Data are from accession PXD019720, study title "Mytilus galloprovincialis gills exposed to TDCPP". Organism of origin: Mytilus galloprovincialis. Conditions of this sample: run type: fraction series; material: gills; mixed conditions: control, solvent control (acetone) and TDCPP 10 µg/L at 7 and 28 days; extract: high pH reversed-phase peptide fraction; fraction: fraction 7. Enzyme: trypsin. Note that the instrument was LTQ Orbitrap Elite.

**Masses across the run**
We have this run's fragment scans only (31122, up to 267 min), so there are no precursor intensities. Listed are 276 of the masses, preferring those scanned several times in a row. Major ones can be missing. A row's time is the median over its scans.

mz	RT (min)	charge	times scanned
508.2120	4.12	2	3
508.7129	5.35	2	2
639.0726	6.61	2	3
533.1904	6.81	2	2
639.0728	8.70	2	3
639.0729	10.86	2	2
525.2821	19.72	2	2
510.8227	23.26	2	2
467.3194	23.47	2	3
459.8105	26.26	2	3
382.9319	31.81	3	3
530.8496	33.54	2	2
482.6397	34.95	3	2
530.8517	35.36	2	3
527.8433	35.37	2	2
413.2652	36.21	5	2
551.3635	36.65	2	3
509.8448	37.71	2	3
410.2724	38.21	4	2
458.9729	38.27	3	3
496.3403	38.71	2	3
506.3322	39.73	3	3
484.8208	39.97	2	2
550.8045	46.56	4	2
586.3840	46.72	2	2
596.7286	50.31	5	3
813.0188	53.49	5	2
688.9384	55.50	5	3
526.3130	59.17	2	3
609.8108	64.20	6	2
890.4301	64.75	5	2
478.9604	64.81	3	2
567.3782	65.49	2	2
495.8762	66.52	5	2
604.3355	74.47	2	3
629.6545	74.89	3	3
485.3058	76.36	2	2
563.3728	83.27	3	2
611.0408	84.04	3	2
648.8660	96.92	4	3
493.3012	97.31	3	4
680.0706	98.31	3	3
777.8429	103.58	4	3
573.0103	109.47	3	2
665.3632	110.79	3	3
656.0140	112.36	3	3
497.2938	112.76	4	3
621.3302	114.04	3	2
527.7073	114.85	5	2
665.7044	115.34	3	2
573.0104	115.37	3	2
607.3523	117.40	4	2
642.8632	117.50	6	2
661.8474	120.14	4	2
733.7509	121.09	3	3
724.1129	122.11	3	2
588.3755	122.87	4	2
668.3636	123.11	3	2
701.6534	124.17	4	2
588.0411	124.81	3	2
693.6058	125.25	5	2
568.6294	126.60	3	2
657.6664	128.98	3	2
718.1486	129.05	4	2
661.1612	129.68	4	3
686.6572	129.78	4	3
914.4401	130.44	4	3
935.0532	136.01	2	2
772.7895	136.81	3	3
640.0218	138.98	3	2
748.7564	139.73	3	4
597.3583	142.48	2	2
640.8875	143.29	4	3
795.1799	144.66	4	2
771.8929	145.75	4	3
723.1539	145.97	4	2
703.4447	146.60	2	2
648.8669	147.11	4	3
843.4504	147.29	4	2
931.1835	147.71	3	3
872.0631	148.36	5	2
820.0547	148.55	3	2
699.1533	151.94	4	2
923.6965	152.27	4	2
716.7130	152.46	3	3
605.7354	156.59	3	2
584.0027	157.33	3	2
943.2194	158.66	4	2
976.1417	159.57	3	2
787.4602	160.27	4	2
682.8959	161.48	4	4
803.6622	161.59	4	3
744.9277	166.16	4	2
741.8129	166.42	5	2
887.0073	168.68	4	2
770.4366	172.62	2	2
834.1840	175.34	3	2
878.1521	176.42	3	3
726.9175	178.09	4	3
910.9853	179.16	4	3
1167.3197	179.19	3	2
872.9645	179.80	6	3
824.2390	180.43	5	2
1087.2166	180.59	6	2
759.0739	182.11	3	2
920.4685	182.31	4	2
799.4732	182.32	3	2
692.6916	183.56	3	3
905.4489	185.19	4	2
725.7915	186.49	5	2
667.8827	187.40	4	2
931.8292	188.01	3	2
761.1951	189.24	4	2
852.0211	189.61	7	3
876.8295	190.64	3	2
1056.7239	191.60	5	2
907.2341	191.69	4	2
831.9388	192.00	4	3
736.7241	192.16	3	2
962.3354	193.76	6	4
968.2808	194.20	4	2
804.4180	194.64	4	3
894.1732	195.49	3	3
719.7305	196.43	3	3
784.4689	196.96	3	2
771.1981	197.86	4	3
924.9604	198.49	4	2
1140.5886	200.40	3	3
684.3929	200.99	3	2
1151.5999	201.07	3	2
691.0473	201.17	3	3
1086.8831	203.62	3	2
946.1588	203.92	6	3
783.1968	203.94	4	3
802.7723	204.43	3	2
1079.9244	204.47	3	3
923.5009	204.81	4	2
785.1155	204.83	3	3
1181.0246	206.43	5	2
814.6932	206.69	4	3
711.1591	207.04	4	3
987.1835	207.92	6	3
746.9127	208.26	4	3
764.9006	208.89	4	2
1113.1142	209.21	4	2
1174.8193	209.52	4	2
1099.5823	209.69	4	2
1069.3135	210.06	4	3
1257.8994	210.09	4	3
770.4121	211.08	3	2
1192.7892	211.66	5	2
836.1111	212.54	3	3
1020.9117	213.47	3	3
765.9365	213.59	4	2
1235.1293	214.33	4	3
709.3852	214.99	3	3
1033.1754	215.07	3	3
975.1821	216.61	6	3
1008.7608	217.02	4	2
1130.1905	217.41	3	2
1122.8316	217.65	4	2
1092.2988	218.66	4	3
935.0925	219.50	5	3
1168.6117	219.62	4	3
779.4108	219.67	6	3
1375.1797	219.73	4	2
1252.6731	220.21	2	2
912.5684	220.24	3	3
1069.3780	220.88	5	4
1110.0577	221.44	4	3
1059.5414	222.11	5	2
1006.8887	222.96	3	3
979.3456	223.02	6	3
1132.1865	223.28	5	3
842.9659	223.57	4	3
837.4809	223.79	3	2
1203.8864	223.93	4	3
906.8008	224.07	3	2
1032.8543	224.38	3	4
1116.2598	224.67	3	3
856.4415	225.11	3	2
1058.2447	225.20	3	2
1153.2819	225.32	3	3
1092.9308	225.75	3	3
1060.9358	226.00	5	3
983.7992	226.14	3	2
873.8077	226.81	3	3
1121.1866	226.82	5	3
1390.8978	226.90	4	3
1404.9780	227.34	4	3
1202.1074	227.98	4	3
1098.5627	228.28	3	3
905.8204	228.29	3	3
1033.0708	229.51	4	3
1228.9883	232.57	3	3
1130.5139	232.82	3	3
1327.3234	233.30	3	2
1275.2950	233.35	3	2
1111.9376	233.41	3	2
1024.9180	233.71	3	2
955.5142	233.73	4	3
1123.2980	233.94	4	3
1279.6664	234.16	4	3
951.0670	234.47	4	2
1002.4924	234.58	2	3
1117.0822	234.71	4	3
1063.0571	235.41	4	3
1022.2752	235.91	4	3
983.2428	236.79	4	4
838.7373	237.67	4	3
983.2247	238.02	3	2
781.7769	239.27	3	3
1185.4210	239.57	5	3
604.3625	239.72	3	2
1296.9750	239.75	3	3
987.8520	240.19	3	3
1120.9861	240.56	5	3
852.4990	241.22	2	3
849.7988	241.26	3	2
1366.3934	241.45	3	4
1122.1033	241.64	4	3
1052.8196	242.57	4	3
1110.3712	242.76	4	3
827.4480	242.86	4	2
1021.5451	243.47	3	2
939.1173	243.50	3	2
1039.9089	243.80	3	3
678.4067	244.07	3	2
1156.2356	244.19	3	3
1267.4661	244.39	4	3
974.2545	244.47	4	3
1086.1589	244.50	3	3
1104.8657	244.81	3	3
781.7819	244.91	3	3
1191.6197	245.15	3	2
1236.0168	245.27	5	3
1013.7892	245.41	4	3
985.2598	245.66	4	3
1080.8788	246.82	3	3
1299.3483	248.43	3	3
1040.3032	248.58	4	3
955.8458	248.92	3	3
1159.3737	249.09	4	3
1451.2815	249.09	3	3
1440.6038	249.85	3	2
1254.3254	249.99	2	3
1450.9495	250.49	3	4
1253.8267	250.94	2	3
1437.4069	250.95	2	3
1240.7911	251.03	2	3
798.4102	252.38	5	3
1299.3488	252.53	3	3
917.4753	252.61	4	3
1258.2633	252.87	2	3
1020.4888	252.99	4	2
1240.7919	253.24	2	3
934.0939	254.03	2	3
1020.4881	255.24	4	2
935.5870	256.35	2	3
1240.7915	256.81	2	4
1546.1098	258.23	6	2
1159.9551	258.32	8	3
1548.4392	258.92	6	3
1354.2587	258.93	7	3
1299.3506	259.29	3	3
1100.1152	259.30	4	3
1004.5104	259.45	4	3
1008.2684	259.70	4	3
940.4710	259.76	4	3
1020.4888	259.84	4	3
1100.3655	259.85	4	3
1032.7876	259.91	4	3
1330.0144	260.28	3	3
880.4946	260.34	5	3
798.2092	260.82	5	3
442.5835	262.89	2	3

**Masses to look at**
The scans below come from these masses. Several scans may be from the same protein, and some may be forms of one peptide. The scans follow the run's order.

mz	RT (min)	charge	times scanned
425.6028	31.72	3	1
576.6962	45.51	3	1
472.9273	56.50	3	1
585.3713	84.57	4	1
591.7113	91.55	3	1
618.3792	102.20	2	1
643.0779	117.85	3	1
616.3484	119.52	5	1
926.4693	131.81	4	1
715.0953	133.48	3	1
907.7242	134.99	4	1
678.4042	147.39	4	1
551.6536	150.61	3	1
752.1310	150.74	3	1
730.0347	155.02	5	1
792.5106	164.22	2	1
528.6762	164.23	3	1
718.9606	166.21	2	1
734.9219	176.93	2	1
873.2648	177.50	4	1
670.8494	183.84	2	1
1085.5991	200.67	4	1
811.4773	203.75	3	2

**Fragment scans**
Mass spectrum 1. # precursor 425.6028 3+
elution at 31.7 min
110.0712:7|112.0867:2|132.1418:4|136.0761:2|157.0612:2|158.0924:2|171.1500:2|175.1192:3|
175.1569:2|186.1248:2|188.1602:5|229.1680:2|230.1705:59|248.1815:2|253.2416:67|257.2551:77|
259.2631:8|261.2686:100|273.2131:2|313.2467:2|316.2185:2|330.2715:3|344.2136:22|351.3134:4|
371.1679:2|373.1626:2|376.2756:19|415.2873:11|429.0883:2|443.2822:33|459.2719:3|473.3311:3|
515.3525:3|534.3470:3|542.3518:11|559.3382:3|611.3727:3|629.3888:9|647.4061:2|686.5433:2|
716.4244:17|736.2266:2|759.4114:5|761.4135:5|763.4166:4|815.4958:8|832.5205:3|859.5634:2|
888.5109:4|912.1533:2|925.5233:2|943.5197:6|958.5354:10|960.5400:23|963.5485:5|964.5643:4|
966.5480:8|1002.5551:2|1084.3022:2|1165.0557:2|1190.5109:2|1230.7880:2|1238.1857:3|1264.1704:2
Best candidate: (tmt)-NVVSNRK(tmt)
P(correct): 95%
Other possibilities: none close
Peaks accounted for: whole tag = 230.17, b2+ = 443.28, b1+ = 344.21, y1+ = 376.28, y4-NH3+ = 716.42, b3+ = 542.35, a2+ = 415.29, b4+ = 629.39, y5-NH3+ = 815.50, y2-NH3+ = 515.35, b4-H2O+ = 611.37, y5+ = 832.52, immonium R-NH3 = 112.09, a1+ = 316.22

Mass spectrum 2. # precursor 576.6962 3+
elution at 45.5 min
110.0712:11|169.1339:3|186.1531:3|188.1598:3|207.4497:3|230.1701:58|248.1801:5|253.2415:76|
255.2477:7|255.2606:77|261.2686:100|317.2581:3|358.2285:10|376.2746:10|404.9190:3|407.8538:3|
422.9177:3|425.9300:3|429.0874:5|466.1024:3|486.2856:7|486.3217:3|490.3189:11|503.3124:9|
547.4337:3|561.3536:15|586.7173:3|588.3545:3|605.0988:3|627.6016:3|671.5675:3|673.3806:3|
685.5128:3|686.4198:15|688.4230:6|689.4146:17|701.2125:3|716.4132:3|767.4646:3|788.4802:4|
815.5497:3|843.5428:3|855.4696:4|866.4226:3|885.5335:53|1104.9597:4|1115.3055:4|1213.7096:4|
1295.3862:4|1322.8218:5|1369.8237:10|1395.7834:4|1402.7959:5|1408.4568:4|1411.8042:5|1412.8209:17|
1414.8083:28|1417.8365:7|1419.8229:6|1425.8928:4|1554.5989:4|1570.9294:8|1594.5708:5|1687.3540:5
Best candidate: (tmt)-QQK(tmt)PVQANK(tmt)
P(correct): 99%
Other possibilities: none close
Peaks accounted for: whole tag = 230.17, y6+ = 885.53, y4+ = 689.41, y3+ = 561.35, y2+ = 490.32, y1+ = 376.27, b1+ = 358.23, b2+ = 486.29, y5+ = 788.48, a3+ = 815.55, b3+ = 843.54

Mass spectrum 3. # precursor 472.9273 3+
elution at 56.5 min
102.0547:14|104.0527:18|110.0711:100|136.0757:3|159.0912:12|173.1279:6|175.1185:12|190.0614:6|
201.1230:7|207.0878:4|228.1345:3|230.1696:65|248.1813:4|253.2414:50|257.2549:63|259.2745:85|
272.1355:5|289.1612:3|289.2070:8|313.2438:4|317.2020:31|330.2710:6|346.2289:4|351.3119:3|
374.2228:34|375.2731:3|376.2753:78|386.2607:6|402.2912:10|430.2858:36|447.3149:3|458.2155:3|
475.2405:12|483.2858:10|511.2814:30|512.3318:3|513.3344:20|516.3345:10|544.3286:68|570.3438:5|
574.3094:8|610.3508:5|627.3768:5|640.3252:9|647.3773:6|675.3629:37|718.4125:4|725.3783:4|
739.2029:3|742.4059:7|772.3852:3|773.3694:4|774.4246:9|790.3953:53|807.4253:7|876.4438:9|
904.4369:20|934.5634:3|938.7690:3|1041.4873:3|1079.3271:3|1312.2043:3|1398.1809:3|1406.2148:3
Best candidate: (tmt)-SLNMDNHK(tmt)
P(correct): 99%
Other possibilities: none close
Peaks accounted for: immonium H = 110.07, y1+ = 376.28, b3+ = 544.33, whole tag = 230.17, b5+ = 790.40, b4+ = 675.36, b2+ = 430.29, b1+ = 317.20, y2+ = 513.33, b6+ = 904.44, immonium M = 104.05, a2+ = 402.29, a3+ = 516.33, a6+ = 876.44, a1+ = 289.21, y4+ = 742.41, a4+ = 647.38, y3-NH3+ = 610.35, y3+ = 627.38, b5-NH3+ = 773.37, y4-NH3+ = 725.38, LN internal = 228.13, b5-H2O+ = 772.39
Looks chimeric with: (tmt)-SGHEVTVWNR, 3+, precursor 471.92. Ions: y1+ = 175.12, y2+ = 289.16, b2+ = 374.22, y3+ = 475.24, b3+ = 511.28, y4+ = 574.31, b4+ = 640.33, y6+ = 774.42

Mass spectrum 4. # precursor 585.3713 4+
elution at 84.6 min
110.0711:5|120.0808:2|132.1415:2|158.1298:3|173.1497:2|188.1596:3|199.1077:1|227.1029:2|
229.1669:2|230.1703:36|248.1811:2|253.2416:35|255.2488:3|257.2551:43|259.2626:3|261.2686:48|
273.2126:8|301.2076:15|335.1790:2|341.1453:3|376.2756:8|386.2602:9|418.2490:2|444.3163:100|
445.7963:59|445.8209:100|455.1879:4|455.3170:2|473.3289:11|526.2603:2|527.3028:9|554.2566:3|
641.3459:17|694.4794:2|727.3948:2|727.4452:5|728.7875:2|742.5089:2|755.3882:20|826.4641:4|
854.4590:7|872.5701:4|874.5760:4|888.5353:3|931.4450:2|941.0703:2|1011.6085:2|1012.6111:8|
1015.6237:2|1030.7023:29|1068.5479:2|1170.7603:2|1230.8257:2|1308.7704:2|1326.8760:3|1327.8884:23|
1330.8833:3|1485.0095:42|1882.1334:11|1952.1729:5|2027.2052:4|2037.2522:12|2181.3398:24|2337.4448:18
Best candidate: (tmt)-APENNVPK(tmt)PSLK(tmt)K(tmt)
P(correct): 99%
Other possibilities: none close
Peaks accounted for: y7+ = 1485.01, whole tag = 230.17, y5+ = 1030.70, b5+ = 755.39, b4+ = 641.35, b1+ = 301.21, b3+ = 527.30, y1+ = 376.28, a1+ = 273.21, b6+ = 854.46, a6+ = 826.46, y6++ = 694.48, b8+ = 1308.77, a5+ = 727.39

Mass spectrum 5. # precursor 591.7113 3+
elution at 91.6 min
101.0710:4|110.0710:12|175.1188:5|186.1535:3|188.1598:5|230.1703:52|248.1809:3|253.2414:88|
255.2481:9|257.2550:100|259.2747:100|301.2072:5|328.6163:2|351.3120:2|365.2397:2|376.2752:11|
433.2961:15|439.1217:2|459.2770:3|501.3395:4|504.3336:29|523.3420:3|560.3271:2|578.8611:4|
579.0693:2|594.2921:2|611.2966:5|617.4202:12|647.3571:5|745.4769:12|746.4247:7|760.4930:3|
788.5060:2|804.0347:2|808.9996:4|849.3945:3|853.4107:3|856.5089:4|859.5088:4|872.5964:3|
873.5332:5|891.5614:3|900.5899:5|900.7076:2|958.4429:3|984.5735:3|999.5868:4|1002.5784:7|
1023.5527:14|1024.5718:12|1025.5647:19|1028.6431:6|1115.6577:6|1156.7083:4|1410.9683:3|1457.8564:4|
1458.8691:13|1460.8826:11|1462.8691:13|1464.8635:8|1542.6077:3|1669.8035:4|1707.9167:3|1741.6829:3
Best candidate: (tmt)-AK(tmt)LEQQLAGK(tmt)
P(correct): 99%
Other possibilities: none close
Peaks accounted for: whole tag = 230.17, y3+ = 504.33, y2+ = 433.30, y4+ = 617.42, y5+ = 745.48, y1+ = 376.28, y7+ = 1002.58, b5+ = 1028.64, y8+ = 1115.66, y6+ = 873.53, b4+ = 900.59, b1+ = 301.21, y6-NH3+ = 856.51, b6++ = 578.86, immonium Q = 101.07, b6+ = 1156.71, y7-H2O+ = 984.57, a4+ = 872.60

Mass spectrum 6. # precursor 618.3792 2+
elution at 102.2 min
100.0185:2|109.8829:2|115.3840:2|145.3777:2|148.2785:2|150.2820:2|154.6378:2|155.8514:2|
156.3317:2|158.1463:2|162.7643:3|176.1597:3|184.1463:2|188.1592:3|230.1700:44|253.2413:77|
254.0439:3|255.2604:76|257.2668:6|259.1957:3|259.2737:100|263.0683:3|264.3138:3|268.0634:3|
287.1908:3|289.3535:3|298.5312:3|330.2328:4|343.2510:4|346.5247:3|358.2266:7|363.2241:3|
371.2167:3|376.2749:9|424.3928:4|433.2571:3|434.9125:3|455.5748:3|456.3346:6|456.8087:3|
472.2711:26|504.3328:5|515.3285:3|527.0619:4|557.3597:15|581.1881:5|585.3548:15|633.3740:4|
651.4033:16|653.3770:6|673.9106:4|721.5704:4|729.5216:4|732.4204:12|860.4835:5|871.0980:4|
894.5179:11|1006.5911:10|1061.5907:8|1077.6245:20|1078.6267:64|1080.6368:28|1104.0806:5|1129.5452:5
Best candidate: (tmt)-GANIFQK(tmt)
P(correct): 90%
Other possibilities: none close
Peaks accounted for: whole tag = 230.17, b3+ = 472.27, y3+ = 651.40, a4+ = 557.36, b4+ = 585.35, b5+ = 732.42, y1+ = 376.27, b2+ = 358.23, y2+ = 504.33, b6+ = 860.48, a2+ = 330.23, b1+ = 287.19, a1+ = 259.20

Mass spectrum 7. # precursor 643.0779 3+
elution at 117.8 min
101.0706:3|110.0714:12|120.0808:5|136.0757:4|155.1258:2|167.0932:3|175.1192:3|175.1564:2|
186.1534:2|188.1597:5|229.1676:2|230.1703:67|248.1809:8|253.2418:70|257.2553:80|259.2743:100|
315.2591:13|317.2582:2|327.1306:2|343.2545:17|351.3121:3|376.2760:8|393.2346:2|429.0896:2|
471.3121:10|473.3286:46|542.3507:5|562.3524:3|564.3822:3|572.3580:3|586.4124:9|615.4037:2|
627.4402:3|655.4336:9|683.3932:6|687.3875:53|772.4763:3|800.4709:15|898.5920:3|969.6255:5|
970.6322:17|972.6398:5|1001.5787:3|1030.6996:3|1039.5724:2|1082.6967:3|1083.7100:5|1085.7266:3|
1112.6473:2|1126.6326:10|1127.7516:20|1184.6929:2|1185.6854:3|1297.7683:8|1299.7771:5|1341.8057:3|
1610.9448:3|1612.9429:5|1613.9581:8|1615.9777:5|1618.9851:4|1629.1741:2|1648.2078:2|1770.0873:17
Best candidate: (tmt)-LQTDIPSK(tmt)LPK(tmt)
P(correct): 99%
Other possibilities: none close
Peaks accounted for: whole tag = 230.17, b4+ = 687.39, y2+ = 473.33, y6+ = 1127.75, b1+ = 343.25, b5+ = 800.47, a1+ = 315.26, b2+ = 471.31, y3+ = 586.41, IPSK(tmt) internal = 655.43, y1+ = 376.28, PSK(tmt) internal = 542.35, y5+ = 1030.70, y6++ = 564.38, immonium Q = 101.07, a5+ = 772.48, b8+ = 1341.81, b3+ = 572.36

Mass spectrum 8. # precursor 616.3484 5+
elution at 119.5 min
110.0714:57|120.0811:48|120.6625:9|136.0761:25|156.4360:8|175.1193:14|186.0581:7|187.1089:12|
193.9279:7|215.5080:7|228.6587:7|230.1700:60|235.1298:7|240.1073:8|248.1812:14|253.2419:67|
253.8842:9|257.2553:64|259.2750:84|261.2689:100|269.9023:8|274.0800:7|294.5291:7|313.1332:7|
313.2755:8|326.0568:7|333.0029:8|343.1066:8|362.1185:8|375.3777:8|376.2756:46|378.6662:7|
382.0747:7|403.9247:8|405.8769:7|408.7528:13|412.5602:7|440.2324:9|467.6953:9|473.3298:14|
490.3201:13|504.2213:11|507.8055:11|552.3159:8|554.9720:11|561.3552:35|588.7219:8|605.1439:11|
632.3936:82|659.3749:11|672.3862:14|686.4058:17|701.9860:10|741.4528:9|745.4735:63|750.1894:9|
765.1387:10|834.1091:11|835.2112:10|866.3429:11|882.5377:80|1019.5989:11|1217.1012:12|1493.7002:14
Best candidate: (tmt)-K(tmt)GGDPTITDVNGFNALHHLAANK(tmt)
P(correct): 99%
Other possibilities: none close
Peaks accounted for: y4+ = 632.39, y6+ = 882.54, y5+ = 745.47, whole tag = 230.17, immonium H = 110.07, immonium F = 120.08, y1+ = 376.28, y3+ = 561.36, b9++ = 672.39, y2+ = 490.32, b4++ = 408.75, y7+ = 1019.60, b6++ = 507.81, y10++ = 659.37

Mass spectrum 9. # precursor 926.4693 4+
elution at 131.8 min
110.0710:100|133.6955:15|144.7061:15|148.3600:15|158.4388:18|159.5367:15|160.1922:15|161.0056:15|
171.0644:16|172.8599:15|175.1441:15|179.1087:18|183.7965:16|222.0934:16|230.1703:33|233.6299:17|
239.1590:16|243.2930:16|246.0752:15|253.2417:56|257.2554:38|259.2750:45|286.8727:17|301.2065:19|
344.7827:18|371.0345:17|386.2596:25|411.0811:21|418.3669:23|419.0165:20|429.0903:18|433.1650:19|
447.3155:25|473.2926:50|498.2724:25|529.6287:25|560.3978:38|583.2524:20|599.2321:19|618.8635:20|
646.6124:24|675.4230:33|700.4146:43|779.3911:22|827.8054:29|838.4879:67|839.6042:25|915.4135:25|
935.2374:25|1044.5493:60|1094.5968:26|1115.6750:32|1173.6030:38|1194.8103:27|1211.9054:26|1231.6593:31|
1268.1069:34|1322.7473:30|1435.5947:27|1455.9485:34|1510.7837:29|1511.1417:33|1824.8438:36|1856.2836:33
Best candidate: (tmt)-GVSLNQTDENGC(cam)TPLHYAALTHQQYDLAK(tmt)
P(correct): 90%
Other possibilities: none close
Peaks accounted for: immonium H = 110.07, y5+ = 838.49, b8+ = 1044.55, b3+ = 473.29, b5+ = 700.41, b9+ = 1173.60, y3+ = 560.40, whole tag = 230.17, y4+ = 675.42, y8+ = 1231.66, y7+ = 1094.60, b2+ = 386.26, y2+ = 447.32

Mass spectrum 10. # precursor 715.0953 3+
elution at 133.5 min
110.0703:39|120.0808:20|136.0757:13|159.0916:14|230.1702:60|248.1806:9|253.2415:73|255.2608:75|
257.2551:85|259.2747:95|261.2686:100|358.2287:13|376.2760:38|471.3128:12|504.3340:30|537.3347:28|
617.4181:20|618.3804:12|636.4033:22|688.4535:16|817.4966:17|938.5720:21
Best candidate: (tmt)-K(tmt)TYSIFQEAIQK(tmt)
P(correct): 99%
Other possibilities: none close
Peaks accounted for: whole tag = 230.17, y1+ = 376.28, y2+ = 504.33, b4+ = 938.57, immonium F = 120.08, y3+ = 617.42, y5+ = 817.50, y4+ = 688.45, immonium Y = 136.08

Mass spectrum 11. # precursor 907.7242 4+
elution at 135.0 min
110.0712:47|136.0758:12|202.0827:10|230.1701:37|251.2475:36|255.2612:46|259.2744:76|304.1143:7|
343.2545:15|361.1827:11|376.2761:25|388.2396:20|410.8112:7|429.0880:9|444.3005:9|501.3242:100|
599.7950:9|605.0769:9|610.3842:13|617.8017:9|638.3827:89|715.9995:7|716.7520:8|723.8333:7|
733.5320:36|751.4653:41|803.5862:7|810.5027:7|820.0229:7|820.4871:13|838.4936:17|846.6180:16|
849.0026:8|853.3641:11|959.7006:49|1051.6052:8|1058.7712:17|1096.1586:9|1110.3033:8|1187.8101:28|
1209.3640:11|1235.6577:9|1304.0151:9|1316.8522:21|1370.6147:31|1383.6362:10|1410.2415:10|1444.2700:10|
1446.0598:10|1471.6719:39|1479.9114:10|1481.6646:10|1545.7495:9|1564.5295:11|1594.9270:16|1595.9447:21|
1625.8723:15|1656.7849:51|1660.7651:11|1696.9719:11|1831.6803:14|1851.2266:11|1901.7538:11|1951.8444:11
Best candidate: (tmt)-SALHLSVNSNC(cam)GSSDSSTDYEEVLIK(tmt)K(tmt)
P(correct): 99%
Other possibilities: none close
Peaks accounted for: b3+ = 501.32, b4+ = 638.38, y4+ = 959.70, immonium H = 110.07, b5+ = 751.47, whole tag = 230.17, y2+ = 733.53, y6+ = 1187.81, y1+ = 376.28, y7+ = 1316.85, b2+ = 388.24, b6+ = 838.49, y5+ = 1058.77, y9+ = 1594.93, y3+ = 846.62, b6-H2O+ = 820.49, a4+ = 610.38, immonium Y = 136.08, y8+ = 1479.91, NS internal = 202.08, b10-NH3+ = 1235.66, b8+ = 1051.61, a6+ = 810.50, STD internal = 304.11

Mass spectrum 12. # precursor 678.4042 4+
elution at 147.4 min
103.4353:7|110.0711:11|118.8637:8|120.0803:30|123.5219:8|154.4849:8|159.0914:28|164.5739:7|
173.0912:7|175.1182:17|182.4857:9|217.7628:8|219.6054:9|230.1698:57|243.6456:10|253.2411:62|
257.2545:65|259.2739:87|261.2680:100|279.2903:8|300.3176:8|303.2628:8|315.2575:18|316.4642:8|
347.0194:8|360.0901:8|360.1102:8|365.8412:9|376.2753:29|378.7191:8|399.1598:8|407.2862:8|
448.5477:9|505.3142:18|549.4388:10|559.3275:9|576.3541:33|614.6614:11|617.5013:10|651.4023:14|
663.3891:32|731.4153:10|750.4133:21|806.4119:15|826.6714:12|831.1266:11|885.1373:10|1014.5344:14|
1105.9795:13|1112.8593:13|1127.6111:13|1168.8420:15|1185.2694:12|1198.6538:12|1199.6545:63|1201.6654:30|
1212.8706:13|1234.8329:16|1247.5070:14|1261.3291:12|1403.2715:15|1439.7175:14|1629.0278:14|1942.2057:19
Best candidate: (tmt)-K(tmt)K(tmt)DVLQIWDFSSAEK(tmt)
P(correct): 90%
Other possibilities: none close
Peaks accounted for: whole tag = 230.17, y3+ = 576.35, y4+ = 663.39, immonium F = 120.08, y1+ = 376.28, immonium W = 159.09, y5+ = 750.41, y2+ = 505.31, y10+ = 1439.72, y3-NH3+ = 559.33

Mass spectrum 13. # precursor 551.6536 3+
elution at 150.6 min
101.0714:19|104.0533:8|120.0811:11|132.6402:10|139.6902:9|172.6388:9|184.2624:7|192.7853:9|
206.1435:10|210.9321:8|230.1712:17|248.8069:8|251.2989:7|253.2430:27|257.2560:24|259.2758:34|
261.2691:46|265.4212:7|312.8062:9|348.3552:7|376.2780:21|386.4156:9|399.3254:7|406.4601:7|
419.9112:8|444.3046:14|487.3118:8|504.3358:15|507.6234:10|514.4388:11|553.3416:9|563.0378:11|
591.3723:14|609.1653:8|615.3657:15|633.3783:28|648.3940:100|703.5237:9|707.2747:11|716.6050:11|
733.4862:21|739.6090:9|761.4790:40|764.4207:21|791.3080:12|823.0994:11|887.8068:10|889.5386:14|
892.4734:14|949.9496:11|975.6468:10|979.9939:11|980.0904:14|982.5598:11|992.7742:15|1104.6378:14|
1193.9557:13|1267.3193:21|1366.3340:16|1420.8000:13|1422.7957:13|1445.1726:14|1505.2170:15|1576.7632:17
Best candidate: (tmt)-TLFGLQMEQK(tmt)
P(correct): 99%
Other possibilities: none close
Peaks accounted for: b4+ = 648.39, b5+ = 761.48, y3+ = 633.38, y1+ = 376.28, y4+ = 764.42, a5+ = 733.49, immonium Q = 101.07, whole tag = 230.17, y3-H2O+ = 615.37, y2+ = 504.34, b6+ = 889.54, b3+ = 591.37, b2+ = 444.30, y5+ = 892.47, immonium F = 120.08, y2-NH3+ = 487.31, immonium M = 104.05

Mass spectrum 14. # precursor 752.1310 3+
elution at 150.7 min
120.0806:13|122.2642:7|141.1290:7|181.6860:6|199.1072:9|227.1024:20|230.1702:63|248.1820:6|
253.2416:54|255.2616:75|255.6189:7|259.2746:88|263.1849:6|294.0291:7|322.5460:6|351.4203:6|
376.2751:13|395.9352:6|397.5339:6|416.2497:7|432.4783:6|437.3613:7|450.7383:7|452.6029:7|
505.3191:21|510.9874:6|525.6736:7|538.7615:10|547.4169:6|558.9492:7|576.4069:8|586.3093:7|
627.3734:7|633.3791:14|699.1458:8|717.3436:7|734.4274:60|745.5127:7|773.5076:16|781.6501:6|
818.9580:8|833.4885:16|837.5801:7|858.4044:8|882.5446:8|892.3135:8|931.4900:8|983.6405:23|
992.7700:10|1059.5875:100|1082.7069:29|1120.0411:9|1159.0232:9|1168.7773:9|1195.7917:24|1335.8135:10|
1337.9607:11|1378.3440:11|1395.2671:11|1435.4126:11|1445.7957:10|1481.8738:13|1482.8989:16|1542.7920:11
Best candidate: (tmt)-WK(tmt)PLVLPEVTQEK(tmt)
P(correct): 99%
Other possibilities: none close
Peaks accounted for: y7+ = 1059.59, whole tag = 230.17, y4+ = 734.43, b5+ = 1082.71, b6+ = 1195.79, b4+ = 983.64, y2+ = 505.32, y5+ = 833.49, b2+ = 773.51, y3+ = 633.38, y11+ = 1481.87, y1+ = 376.28, y9-H2O++ = 627.37, b1+ = 416.25, a2+ = 745.51

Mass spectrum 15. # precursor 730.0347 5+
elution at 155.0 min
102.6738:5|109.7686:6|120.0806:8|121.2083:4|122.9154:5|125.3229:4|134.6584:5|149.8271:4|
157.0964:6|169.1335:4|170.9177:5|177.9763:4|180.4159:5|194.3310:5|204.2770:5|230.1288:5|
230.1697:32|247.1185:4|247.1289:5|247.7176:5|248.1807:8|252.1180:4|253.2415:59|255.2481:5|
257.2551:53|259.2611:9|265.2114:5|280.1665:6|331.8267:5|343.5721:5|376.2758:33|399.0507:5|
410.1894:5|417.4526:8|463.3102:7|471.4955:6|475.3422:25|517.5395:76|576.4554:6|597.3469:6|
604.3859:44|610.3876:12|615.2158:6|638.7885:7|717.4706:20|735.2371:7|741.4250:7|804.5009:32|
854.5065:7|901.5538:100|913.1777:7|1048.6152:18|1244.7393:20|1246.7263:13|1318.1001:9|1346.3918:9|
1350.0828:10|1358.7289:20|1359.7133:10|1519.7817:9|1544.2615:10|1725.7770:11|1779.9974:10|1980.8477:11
Best candidate: (tmt)-RLQMLSGVEDSK(tmt)LEK(tmt)PVFPSIEVK(tmt)
P(correct): 90%
Other possibilities: none close
Peaks accounted for: y6+ = 901.55, y3+ = 604.39, y1+ = 376.28, y5+ = 804.50, whole tag = 230.17, y2+ = 475.34, b10+ = 1358.73, y4+ = 717.47, y9+ = 1244.74, y7+ = 1048.62, b3-NH3+ = 610.39, immonium F = 120.08, b4-NH3+ = 741.43, b5-NH3+ = 854.51

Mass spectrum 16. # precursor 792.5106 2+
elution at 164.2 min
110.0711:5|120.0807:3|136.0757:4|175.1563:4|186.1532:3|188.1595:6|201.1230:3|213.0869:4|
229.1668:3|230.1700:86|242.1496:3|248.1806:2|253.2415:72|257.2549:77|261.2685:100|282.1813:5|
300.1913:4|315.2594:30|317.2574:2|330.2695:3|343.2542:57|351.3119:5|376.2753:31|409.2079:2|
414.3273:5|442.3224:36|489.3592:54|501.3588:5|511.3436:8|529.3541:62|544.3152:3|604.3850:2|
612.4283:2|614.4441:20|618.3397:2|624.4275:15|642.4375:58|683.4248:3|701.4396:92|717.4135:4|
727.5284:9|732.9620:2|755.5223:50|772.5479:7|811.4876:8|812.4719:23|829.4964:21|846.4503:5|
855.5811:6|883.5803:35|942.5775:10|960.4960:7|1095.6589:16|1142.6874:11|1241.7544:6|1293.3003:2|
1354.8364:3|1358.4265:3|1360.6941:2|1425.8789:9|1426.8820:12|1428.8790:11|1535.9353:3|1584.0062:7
Best candidate: (tmt)-LVSLIQPDIK(tmt)
P(correct): 99%
Other possibilities: none close
Peaks accounted for: y4+ = 701.44, whole tag = 230.17, b3+ = 529.35, b4+ = 642.44, b1+ = 343.25, y2+ = 489.36, b5+ = 755.52, b2+ = 442.32, b6+ = 883.58, y1+ = 376.28, a1+ = 315.26, y5-NH3+ = 812.47, y5+ = 829.50, a4+ = 614.44, b8+ = 1095.66, b4-H2O+ = 624.43, y8+ = 1142.69, y6+ = 942.58, a5+ = 727.53, y5-H2O+ = 811.49, b3-H2O+ = 511.34, prec+ = 1584.01, a6+ = 855.58, y9+ = 1241.75, a2+ = 414.33, VSL-H2O internal = 282.18, a3+ = 501.36, PD internal = 213.09, VSL internal = 300.19, IQ internal = 242.15, SL internal = 201.12, y4-H2O+ = 683.42, y3+ = 604.39

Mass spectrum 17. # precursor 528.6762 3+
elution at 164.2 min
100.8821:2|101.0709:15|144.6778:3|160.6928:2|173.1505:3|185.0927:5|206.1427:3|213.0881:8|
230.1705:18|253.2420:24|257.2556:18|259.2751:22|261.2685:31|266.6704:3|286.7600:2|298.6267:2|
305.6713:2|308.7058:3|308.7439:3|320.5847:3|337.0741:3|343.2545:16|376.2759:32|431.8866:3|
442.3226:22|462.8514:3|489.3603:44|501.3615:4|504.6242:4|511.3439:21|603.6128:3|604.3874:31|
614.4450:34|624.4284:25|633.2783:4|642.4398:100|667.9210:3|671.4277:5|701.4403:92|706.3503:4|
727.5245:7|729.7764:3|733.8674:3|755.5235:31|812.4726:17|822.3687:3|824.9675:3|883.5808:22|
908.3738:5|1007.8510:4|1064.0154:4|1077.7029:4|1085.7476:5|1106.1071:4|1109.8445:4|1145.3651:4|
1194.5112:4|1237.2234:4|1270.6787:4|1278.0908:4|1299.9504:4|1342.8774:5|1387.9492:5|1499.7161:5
Same neutral mass as scan 16, at another charge and at about the same time. Shared peaks include scan 16's b2+, b4+, b5+, b6+, y1+, y2+, y3+ and y4+.
Best candidate: (tmt)-LVSLIQPDIK(tmt)
P(correct): 99%
Other possibilities: none close
Peaks accounted for: b4+ = 642.44, y4+ = 701.44, y2+ = 489.36, a4+ = 614.45, y1+ = 376.28, b5+ = 755.52, y3+ = 604.39, b4-H2O+ = 624.43, b2+ = 442.32, b6+ = 883.58, b3-H2O+ = 511.34, whole tag = 230.17, y5-NH3+ = 812.47, b1+ = 343.25, immonium Q = 101.07, PD internal = 213.09, a5+ = 727.52, PD-CO internal = 185.09, a3+ = 501.36

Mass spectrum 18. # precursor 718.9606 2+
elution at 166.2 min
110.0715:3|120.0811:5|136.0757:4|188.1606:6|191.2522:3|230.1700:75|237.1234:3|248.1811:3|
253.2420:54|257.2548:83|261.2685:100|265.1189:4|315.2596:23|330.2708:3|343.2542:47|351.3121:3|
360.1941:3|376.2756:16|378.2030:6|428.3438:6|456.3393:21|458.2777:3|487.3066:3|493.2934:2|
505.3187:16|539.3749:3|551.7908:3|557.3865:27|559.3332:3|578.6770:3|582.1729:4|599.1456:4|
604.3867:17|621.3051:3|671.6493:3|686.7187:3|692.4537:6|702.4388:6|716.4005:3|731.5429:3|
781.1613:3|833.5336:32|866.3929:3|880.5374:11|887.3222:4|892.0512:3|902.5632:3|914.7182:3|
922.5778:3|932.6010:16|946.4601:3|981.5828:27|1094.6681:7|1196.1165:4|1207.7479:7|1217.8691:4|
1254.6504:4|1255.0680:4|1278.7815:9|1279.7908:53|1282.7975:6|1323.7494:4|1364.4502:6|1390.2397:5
Best candidate: (tmt)-LITYLVEK(tmt)
P(correct): 99%
Other possibilities: none close
Peaks accounted for: whole tag = 230.17, b1+ = 343.25, b5+ = 833.53, y6+ = 981.58, b3+ = 557.39, a1+ = 315.26, b2+ = 456.34, y3+ = 604.39, y2+ = 505.32, b6+ = 932.60, y1+ = 376.28, y5+ = 880.54, y7+ = 1094.67, a2+ = 428.34, b4-H2O+ = 702.44, ITY internal = 378.20, immonium Y = 136.08, b3-H2O+ = 539.37, ITY-H2O internal = 360.19, y2-H2O+ = 487.31

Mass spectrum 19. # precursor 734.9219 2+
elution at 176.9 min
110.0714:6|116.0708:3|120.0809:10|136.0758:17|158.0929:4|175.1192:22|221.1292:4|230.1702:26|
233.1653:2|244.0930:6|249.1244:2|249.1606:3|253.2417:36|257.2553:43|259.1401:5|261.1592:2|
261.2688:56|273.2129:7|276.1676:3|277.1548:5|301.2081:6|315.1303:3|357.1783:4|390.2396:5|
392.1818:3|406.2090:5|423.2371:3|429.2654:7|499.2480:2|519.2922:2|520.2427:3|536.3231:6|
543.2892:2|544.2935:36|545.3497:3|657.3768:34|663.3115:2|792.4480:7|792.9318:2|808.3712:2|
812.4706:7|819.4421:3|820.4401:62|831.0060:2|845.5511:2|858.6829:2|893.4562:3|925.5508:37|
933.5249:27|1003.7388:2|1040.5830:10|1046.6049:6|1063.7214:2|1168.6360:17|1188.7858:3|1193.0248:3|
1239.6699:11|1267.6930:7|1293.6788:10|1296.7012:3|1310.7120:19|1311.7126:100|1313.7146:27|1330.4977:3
Best candidate: (tmt)-AQDLYILFTR
P(correct): 99%
Other possibilities: none close
Peaks accounted for: b5+ = 820.44, y7+ = 925.55, b3+ = 544.29, b4+ = 657.38, b6+ = 933.52, whole tag = 230.17, y1+ = 175.12, immonium Y = 136.08, y9+ = 1168.64, y8+ = 1040.58, immonium F = 120.08, y6+ = 812.47, a5+ = 792.45, a1+ = 273.21, b2+ = 429.27, b1+ = 301.21, y4+ = 536.32, QD internal = 244.09, b7+ = 1046.60, y2-NH3+ = 259.14, y3-NH3+ = 406.21, LYI internal = 390.24, LY internal = 277.15, y1-NH3+ = 158.09, FT-CO internal = 221.13, QDL internal = 357.18, LY-CO internal = 249.16, y3+ = 423.24, y2+ = 276.17, DLY internal = 392.18, QDLY internal = 520.24, LF-CO internal = 233.17, y4-NH3+ = 519.29, LF internal = 261.16, FT internal = 249.12

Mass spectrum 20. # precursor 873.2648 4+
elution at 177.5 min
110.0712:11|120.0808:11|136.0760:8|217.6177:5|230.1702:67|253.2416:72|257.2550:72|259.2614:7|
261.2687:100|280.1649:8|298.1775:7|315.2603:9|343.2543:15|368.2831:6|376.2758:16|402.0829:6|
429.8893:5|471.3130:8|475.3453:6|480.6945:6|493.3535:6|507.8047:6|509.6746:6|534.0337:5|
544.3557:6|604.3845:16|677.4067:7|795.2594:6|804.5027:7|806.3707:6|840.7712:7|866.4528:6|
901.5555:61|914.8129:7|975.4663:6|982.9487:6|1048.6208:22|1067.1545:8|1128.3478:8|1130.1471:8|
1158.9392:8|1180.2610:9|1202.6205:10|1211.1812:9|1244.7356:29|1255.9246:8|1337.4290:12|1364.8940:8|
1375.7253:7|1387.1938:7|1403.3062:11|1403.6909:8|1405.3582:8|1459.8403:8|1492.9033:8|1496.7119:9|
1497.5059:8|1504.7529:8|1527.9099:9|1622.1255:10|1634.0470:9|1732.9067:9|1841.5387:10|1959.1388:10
Against scan 15, the neutral mass is about 156.11 Da lighter. Recurring here: scan 15's y1+, y2+, y3+, y5+, y6+, y7+ and y9+. Moved by the same mass: that scan's b10+ to 1202.62 (b9+ here).
Best candidate: (tmt)-LQMLSGVEDSK(tmt)LEK(tmt)PVFPSIEVK(tmt)
P(correct): 90%
Other possibilities: none close
Peaks accounted for: whole tag = 230.17, y6+ = 901.56, y9+ = 1244.74, y7+ = 1048.62, y3+ = 604.38, y1+ = 376.28, b1+ = 343.25, immonium F = 120.08, b9+ = 1202.62, a1+ = 315.26, b2+ = 471.31, PSI-H2O internal = 280.16, PSI internal = 298.18, y5+ = 804.50, y2+ = 475.35

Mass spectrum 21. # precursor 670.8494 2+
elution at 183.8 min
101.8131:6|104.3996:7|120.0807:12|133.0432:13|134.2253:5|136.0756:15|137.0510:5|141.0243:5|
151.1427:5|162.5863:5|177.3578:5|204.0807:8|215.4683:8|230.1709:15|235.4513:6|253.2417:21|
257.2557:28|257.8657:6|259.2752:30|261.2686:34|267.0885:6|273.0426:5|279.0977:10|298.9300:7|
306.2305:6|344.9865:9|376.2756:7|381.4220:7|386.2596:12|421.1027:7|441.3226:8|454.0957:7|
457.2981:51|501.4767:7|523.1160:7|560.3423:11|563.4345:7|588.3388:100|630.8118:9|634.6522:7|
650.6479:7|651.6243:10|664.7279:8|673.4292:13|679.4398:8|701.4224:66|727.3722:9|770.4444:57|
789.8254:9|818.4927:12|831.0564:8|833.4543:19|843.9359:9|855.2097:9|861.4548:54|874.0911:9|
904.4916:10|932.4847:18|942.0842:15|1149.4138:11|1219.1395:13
Best candidate: (tmt)-GVAMLC(cam)ALNY
P(correct): 95%
Other possibilities: none close
Peaks accounted for: b4+ = 588.34, b5+ = 701.42, b6+ = 861.45, b3+ = 457.30, a6+ = 833.45, b7+ = 932.48, immonium Y = 136.08, whole tag = 230.17, immonium C(cam) = 133.04, a5+ = 673.43, b2+ = 386.26, a4+ = 560.34, y2-NH3+ = 279.10, a7+ = 904.49

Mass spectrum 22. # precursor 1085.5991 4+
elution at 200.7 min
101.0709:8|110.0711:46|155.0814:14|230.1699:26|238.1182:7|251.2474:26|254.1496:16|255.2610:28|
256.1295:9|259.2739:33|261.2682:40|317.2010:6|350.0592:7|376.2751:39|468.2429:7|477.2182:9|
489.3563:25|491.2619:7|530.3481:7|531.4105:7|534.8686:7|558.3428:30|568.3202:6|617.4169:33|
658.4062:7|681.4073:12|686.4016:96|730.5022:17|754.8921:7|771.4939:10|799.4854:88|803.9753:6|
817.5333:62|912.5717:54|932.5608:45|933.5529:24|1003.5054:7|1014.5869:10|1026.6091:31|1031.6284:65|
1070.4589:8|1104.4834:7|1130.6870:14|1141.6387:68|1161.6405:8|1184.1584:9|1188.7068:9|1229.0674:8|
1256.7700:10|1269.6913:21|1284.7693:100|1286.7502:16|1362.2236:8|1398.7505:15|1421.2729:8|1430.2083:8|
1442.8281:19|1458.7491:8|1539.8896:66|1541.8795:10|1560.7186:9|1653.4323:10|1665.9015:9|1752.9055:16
Best candidate: (tmt)-SQLQILNDQQQNLFHVLALHTEPGTPGVVDSLQLK(tmt)
P(correct): 99%
Other possibilities: none close
Peaks accounted for: y10+ = 1284.77, b4+ = 686.40, b5+ = 799.49, b8+ = 1141.64, y13+ = 1539.89, y7+ = 1031.63, y5+ = 817.53, b6+ = 912.57, immonium H = 110.07, y6+ = 932.56, y1+ = 376.28, y3+ = 617.42, b7+ = 1026.61, b3+ = 558.34, whole tag = 230.17, y2+ = 489.36, b9+ = 1269.69, y12+ = 1442.83, y4+ = 730.50, PGV internal = 254.15, b30-H2O++ = 1752.91, PG internal = 155.08, y8+ = 1130.69, a5+ = 771.49, PGT internal = 256.13, immonium Q = 101.07, PGT-H2O internal = 238.12, a4+ = 658.41, a3+ = 530.35, PGVVD internal = 468.24, b1+ = 317.20

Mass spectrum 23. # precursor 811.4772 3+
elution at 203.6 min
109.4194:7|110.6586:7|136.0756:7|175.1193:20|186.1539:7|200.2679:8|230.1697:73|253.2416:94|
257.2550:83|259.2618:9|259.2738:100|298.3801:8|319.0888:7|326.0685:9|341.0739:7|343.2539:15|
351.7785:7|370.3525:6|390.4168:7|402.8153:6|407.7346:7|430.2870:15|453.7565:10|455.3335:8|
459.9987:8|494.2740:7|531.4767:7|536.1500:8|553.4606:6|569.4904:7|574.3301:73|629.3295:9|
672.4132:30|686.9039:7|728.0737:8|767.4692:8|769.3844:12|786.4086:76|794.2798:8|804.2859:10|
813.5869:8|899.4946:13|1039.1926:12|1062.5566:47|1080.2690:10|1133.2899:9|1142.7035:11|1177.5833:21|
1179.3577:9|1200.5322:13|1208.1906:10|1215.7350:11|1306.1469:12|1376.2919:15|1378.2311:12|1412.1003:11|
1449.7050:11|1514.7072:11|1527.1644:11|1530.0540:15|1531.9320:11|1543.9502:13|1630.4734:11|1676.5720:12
Best candidate: (tmt)-LSLELLK(tmt)DYIPDSLAQR
P(correct): 99%
Other possibilities: none close
Peaks accounted for: y7+ = 786.41, y5+ = 574.33, whole tag = 230.17, y9+ = 1062.56, b4+ = 672.41, y10+ = 1177.58, y1+ = 175.12, b1+ = 343.25, b2+ = 430.29, y8+ = 899.49, y7-NH3+ = 769.38, b9++ = 767.47, immonium Y = 136.08

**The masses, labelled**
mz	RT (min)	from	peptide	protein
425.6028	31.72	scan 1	(tmt)-NVVSNRK(tmt)	Phosphoribosylaminoimidazolecarboxamide formyltransferase / IMP cyclohydrolase (A0A8B6E7X0)
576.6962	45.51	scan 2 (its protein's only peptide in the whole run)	(tmt)-QQK(tmt)PVQANK(tmt)	Signal recognition particle subunit SRP72 (A0A8B6BIF3) (rests on one peptide)
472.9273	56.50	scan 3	(tmt)-SLNMDNHK(tmt)	Poly [ADP-ribose] polymerase (A0A8B6CYA7)
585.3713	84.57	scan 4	(tmt)-APENNVPK(tmt)PSLK(tmt)K(tmt)	Poly [ADP-ribose] polymerase (A0A8B6CYA7)
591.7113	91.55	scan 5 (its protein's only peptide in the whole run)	(tmt)-AK(tmt)LEQQLAGK(tmt)	SLIT-ROBO Rho GTPase activating protein (A0A8B6C944) (rests on one peptide)
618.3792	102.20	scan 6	(tmt)-GANIFQK(tmt)	Poly [ADP-ribose] polymerase (A0A8B6CYA7)
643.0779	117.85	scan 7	(tmt)-LQTDIPSK(tmt)LPK(tmt)	Poly [ADP-ribose] polymerase (A0A8B6CYA7)
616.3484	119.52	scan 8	(tmt)-K(tmt)GGDPTITDVNGFNALHHLAANK(tmt)	Poly [ADP-ribose] polymerase (A0A8B6CYA7)
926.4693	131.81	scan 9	(tmt)-GVSLNQTDENGC(cam)TPLHYAALTHQQYDLAK(tmt)	Poly [ADP-ribose] polymerase (A0A8B6CYA7)
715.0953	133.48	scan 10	(tmt)-K(tmt)TYSIFQEAIQK(tmt)	Poly [ADP-ribose] polymerase (A0A8B6CYA7)
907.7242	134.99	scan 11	(tmt)-SALHLSVNSNC(cam)GSSDSSTDYEEVLIK(tmt)K(tmt)	Poly [ADP-ribose] polymerase (A0A8B6CYA7)
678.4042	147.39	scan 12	(tmt)-K(tmt)K(tmt)DVLQIWDFSSAEK(tmt)	Phosphoribosylaminoimidazolecarboxamide formyltransferase / IMP cyclohydrolase (A0A8B6E7X0)
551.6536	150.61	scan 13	(tmt)-TLFGLQMEQK(tmt)	Phosphoribosylaminoimidazolecarboxamide formyltransferase / IMP cyclohydrolase (A0A8B6E7X0)
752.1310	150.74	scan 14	(tmt)-WK(tmt)PLVLPEVTQEK(tmt)	Poly [ADP-ribose] polymerase (A0A8B6CYA7)
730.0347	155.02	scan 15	(tmt)-RLQMLSGVEDSK(tmt)LEK(tmt)PVFPSIEVK(tmt)	Poly [ADP-ribose] polymerase (A0A8B6CYA7)
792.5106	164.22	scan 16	(tmt)-LVSLIQPDIK(tmt)	START domain-containing protein (A0A8B6H4U1)
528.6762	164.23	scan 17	(tmt)-LVSLIQPDIK(tmt)	START domain-containing protein (A0A8B6H4U1)
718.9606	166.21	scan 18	(tmt)-LITYLVEK(tmt)	Poly [ADP-ribose] polymerase (A0A8B6CYA7)
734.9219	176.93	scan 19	(tmt)-AQDLYILFTR	Poly [ADP-ribose] polymerase (A0A8B6CYA7)
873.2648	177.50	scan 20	(tmt)-LQMLSGVEDSK(tmt)LEK(tmt)PVFPSIEVK(tmt)	Poly [ADP-ribose] polymerase (A0A8B6CYA7)
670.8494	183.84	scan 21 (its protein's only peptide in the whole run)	(tmt)-GVAMLC(cam)ALNY	Uncharacterized protein (A0A8B6GFG3) (rests on one peptide)
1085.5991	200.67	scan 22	(tmt)-SQLQILNDQQQNLFHVLALHTEPGTPGVVDSLQLK(tmt)	Poly [ADP-ribose] polymerase (A0A8B6CYA7)
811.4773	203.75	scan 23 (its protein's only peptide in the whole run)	(tmt)-LSLELLK(tmt)DYIPDSLAQR	WW domain-containing oxidoreductase (A0A8B6EIP0) (rests on one peptide)

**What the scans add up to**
- Scans 1, 12 and 13: 3 peptides of Phosphoribosylaminoimidazolecarboxamide formyltransferase / IMP cyclohydrolase (MGAL_10B016026, A0A8B6E7X0). These scans cover residues 227-236, 249-255 and 473-487 of its 574 residues.
- Scans 3, 4, 6, 7, 8, 9, 10, 11, 14, 15, 18, 19, 20 and 22: 14 peptides of Poly [ADP-ribose] polymerase (MGAL_10B032600, A0A8B6CYA7). These scans cover residues 366-388, 446-453, 520-532, 780-813, 945-969, 1013-1047, 1056-1084, 1422-1445, 1533-1542, 1611-1621 and 1819-1826 of its 1988 residues.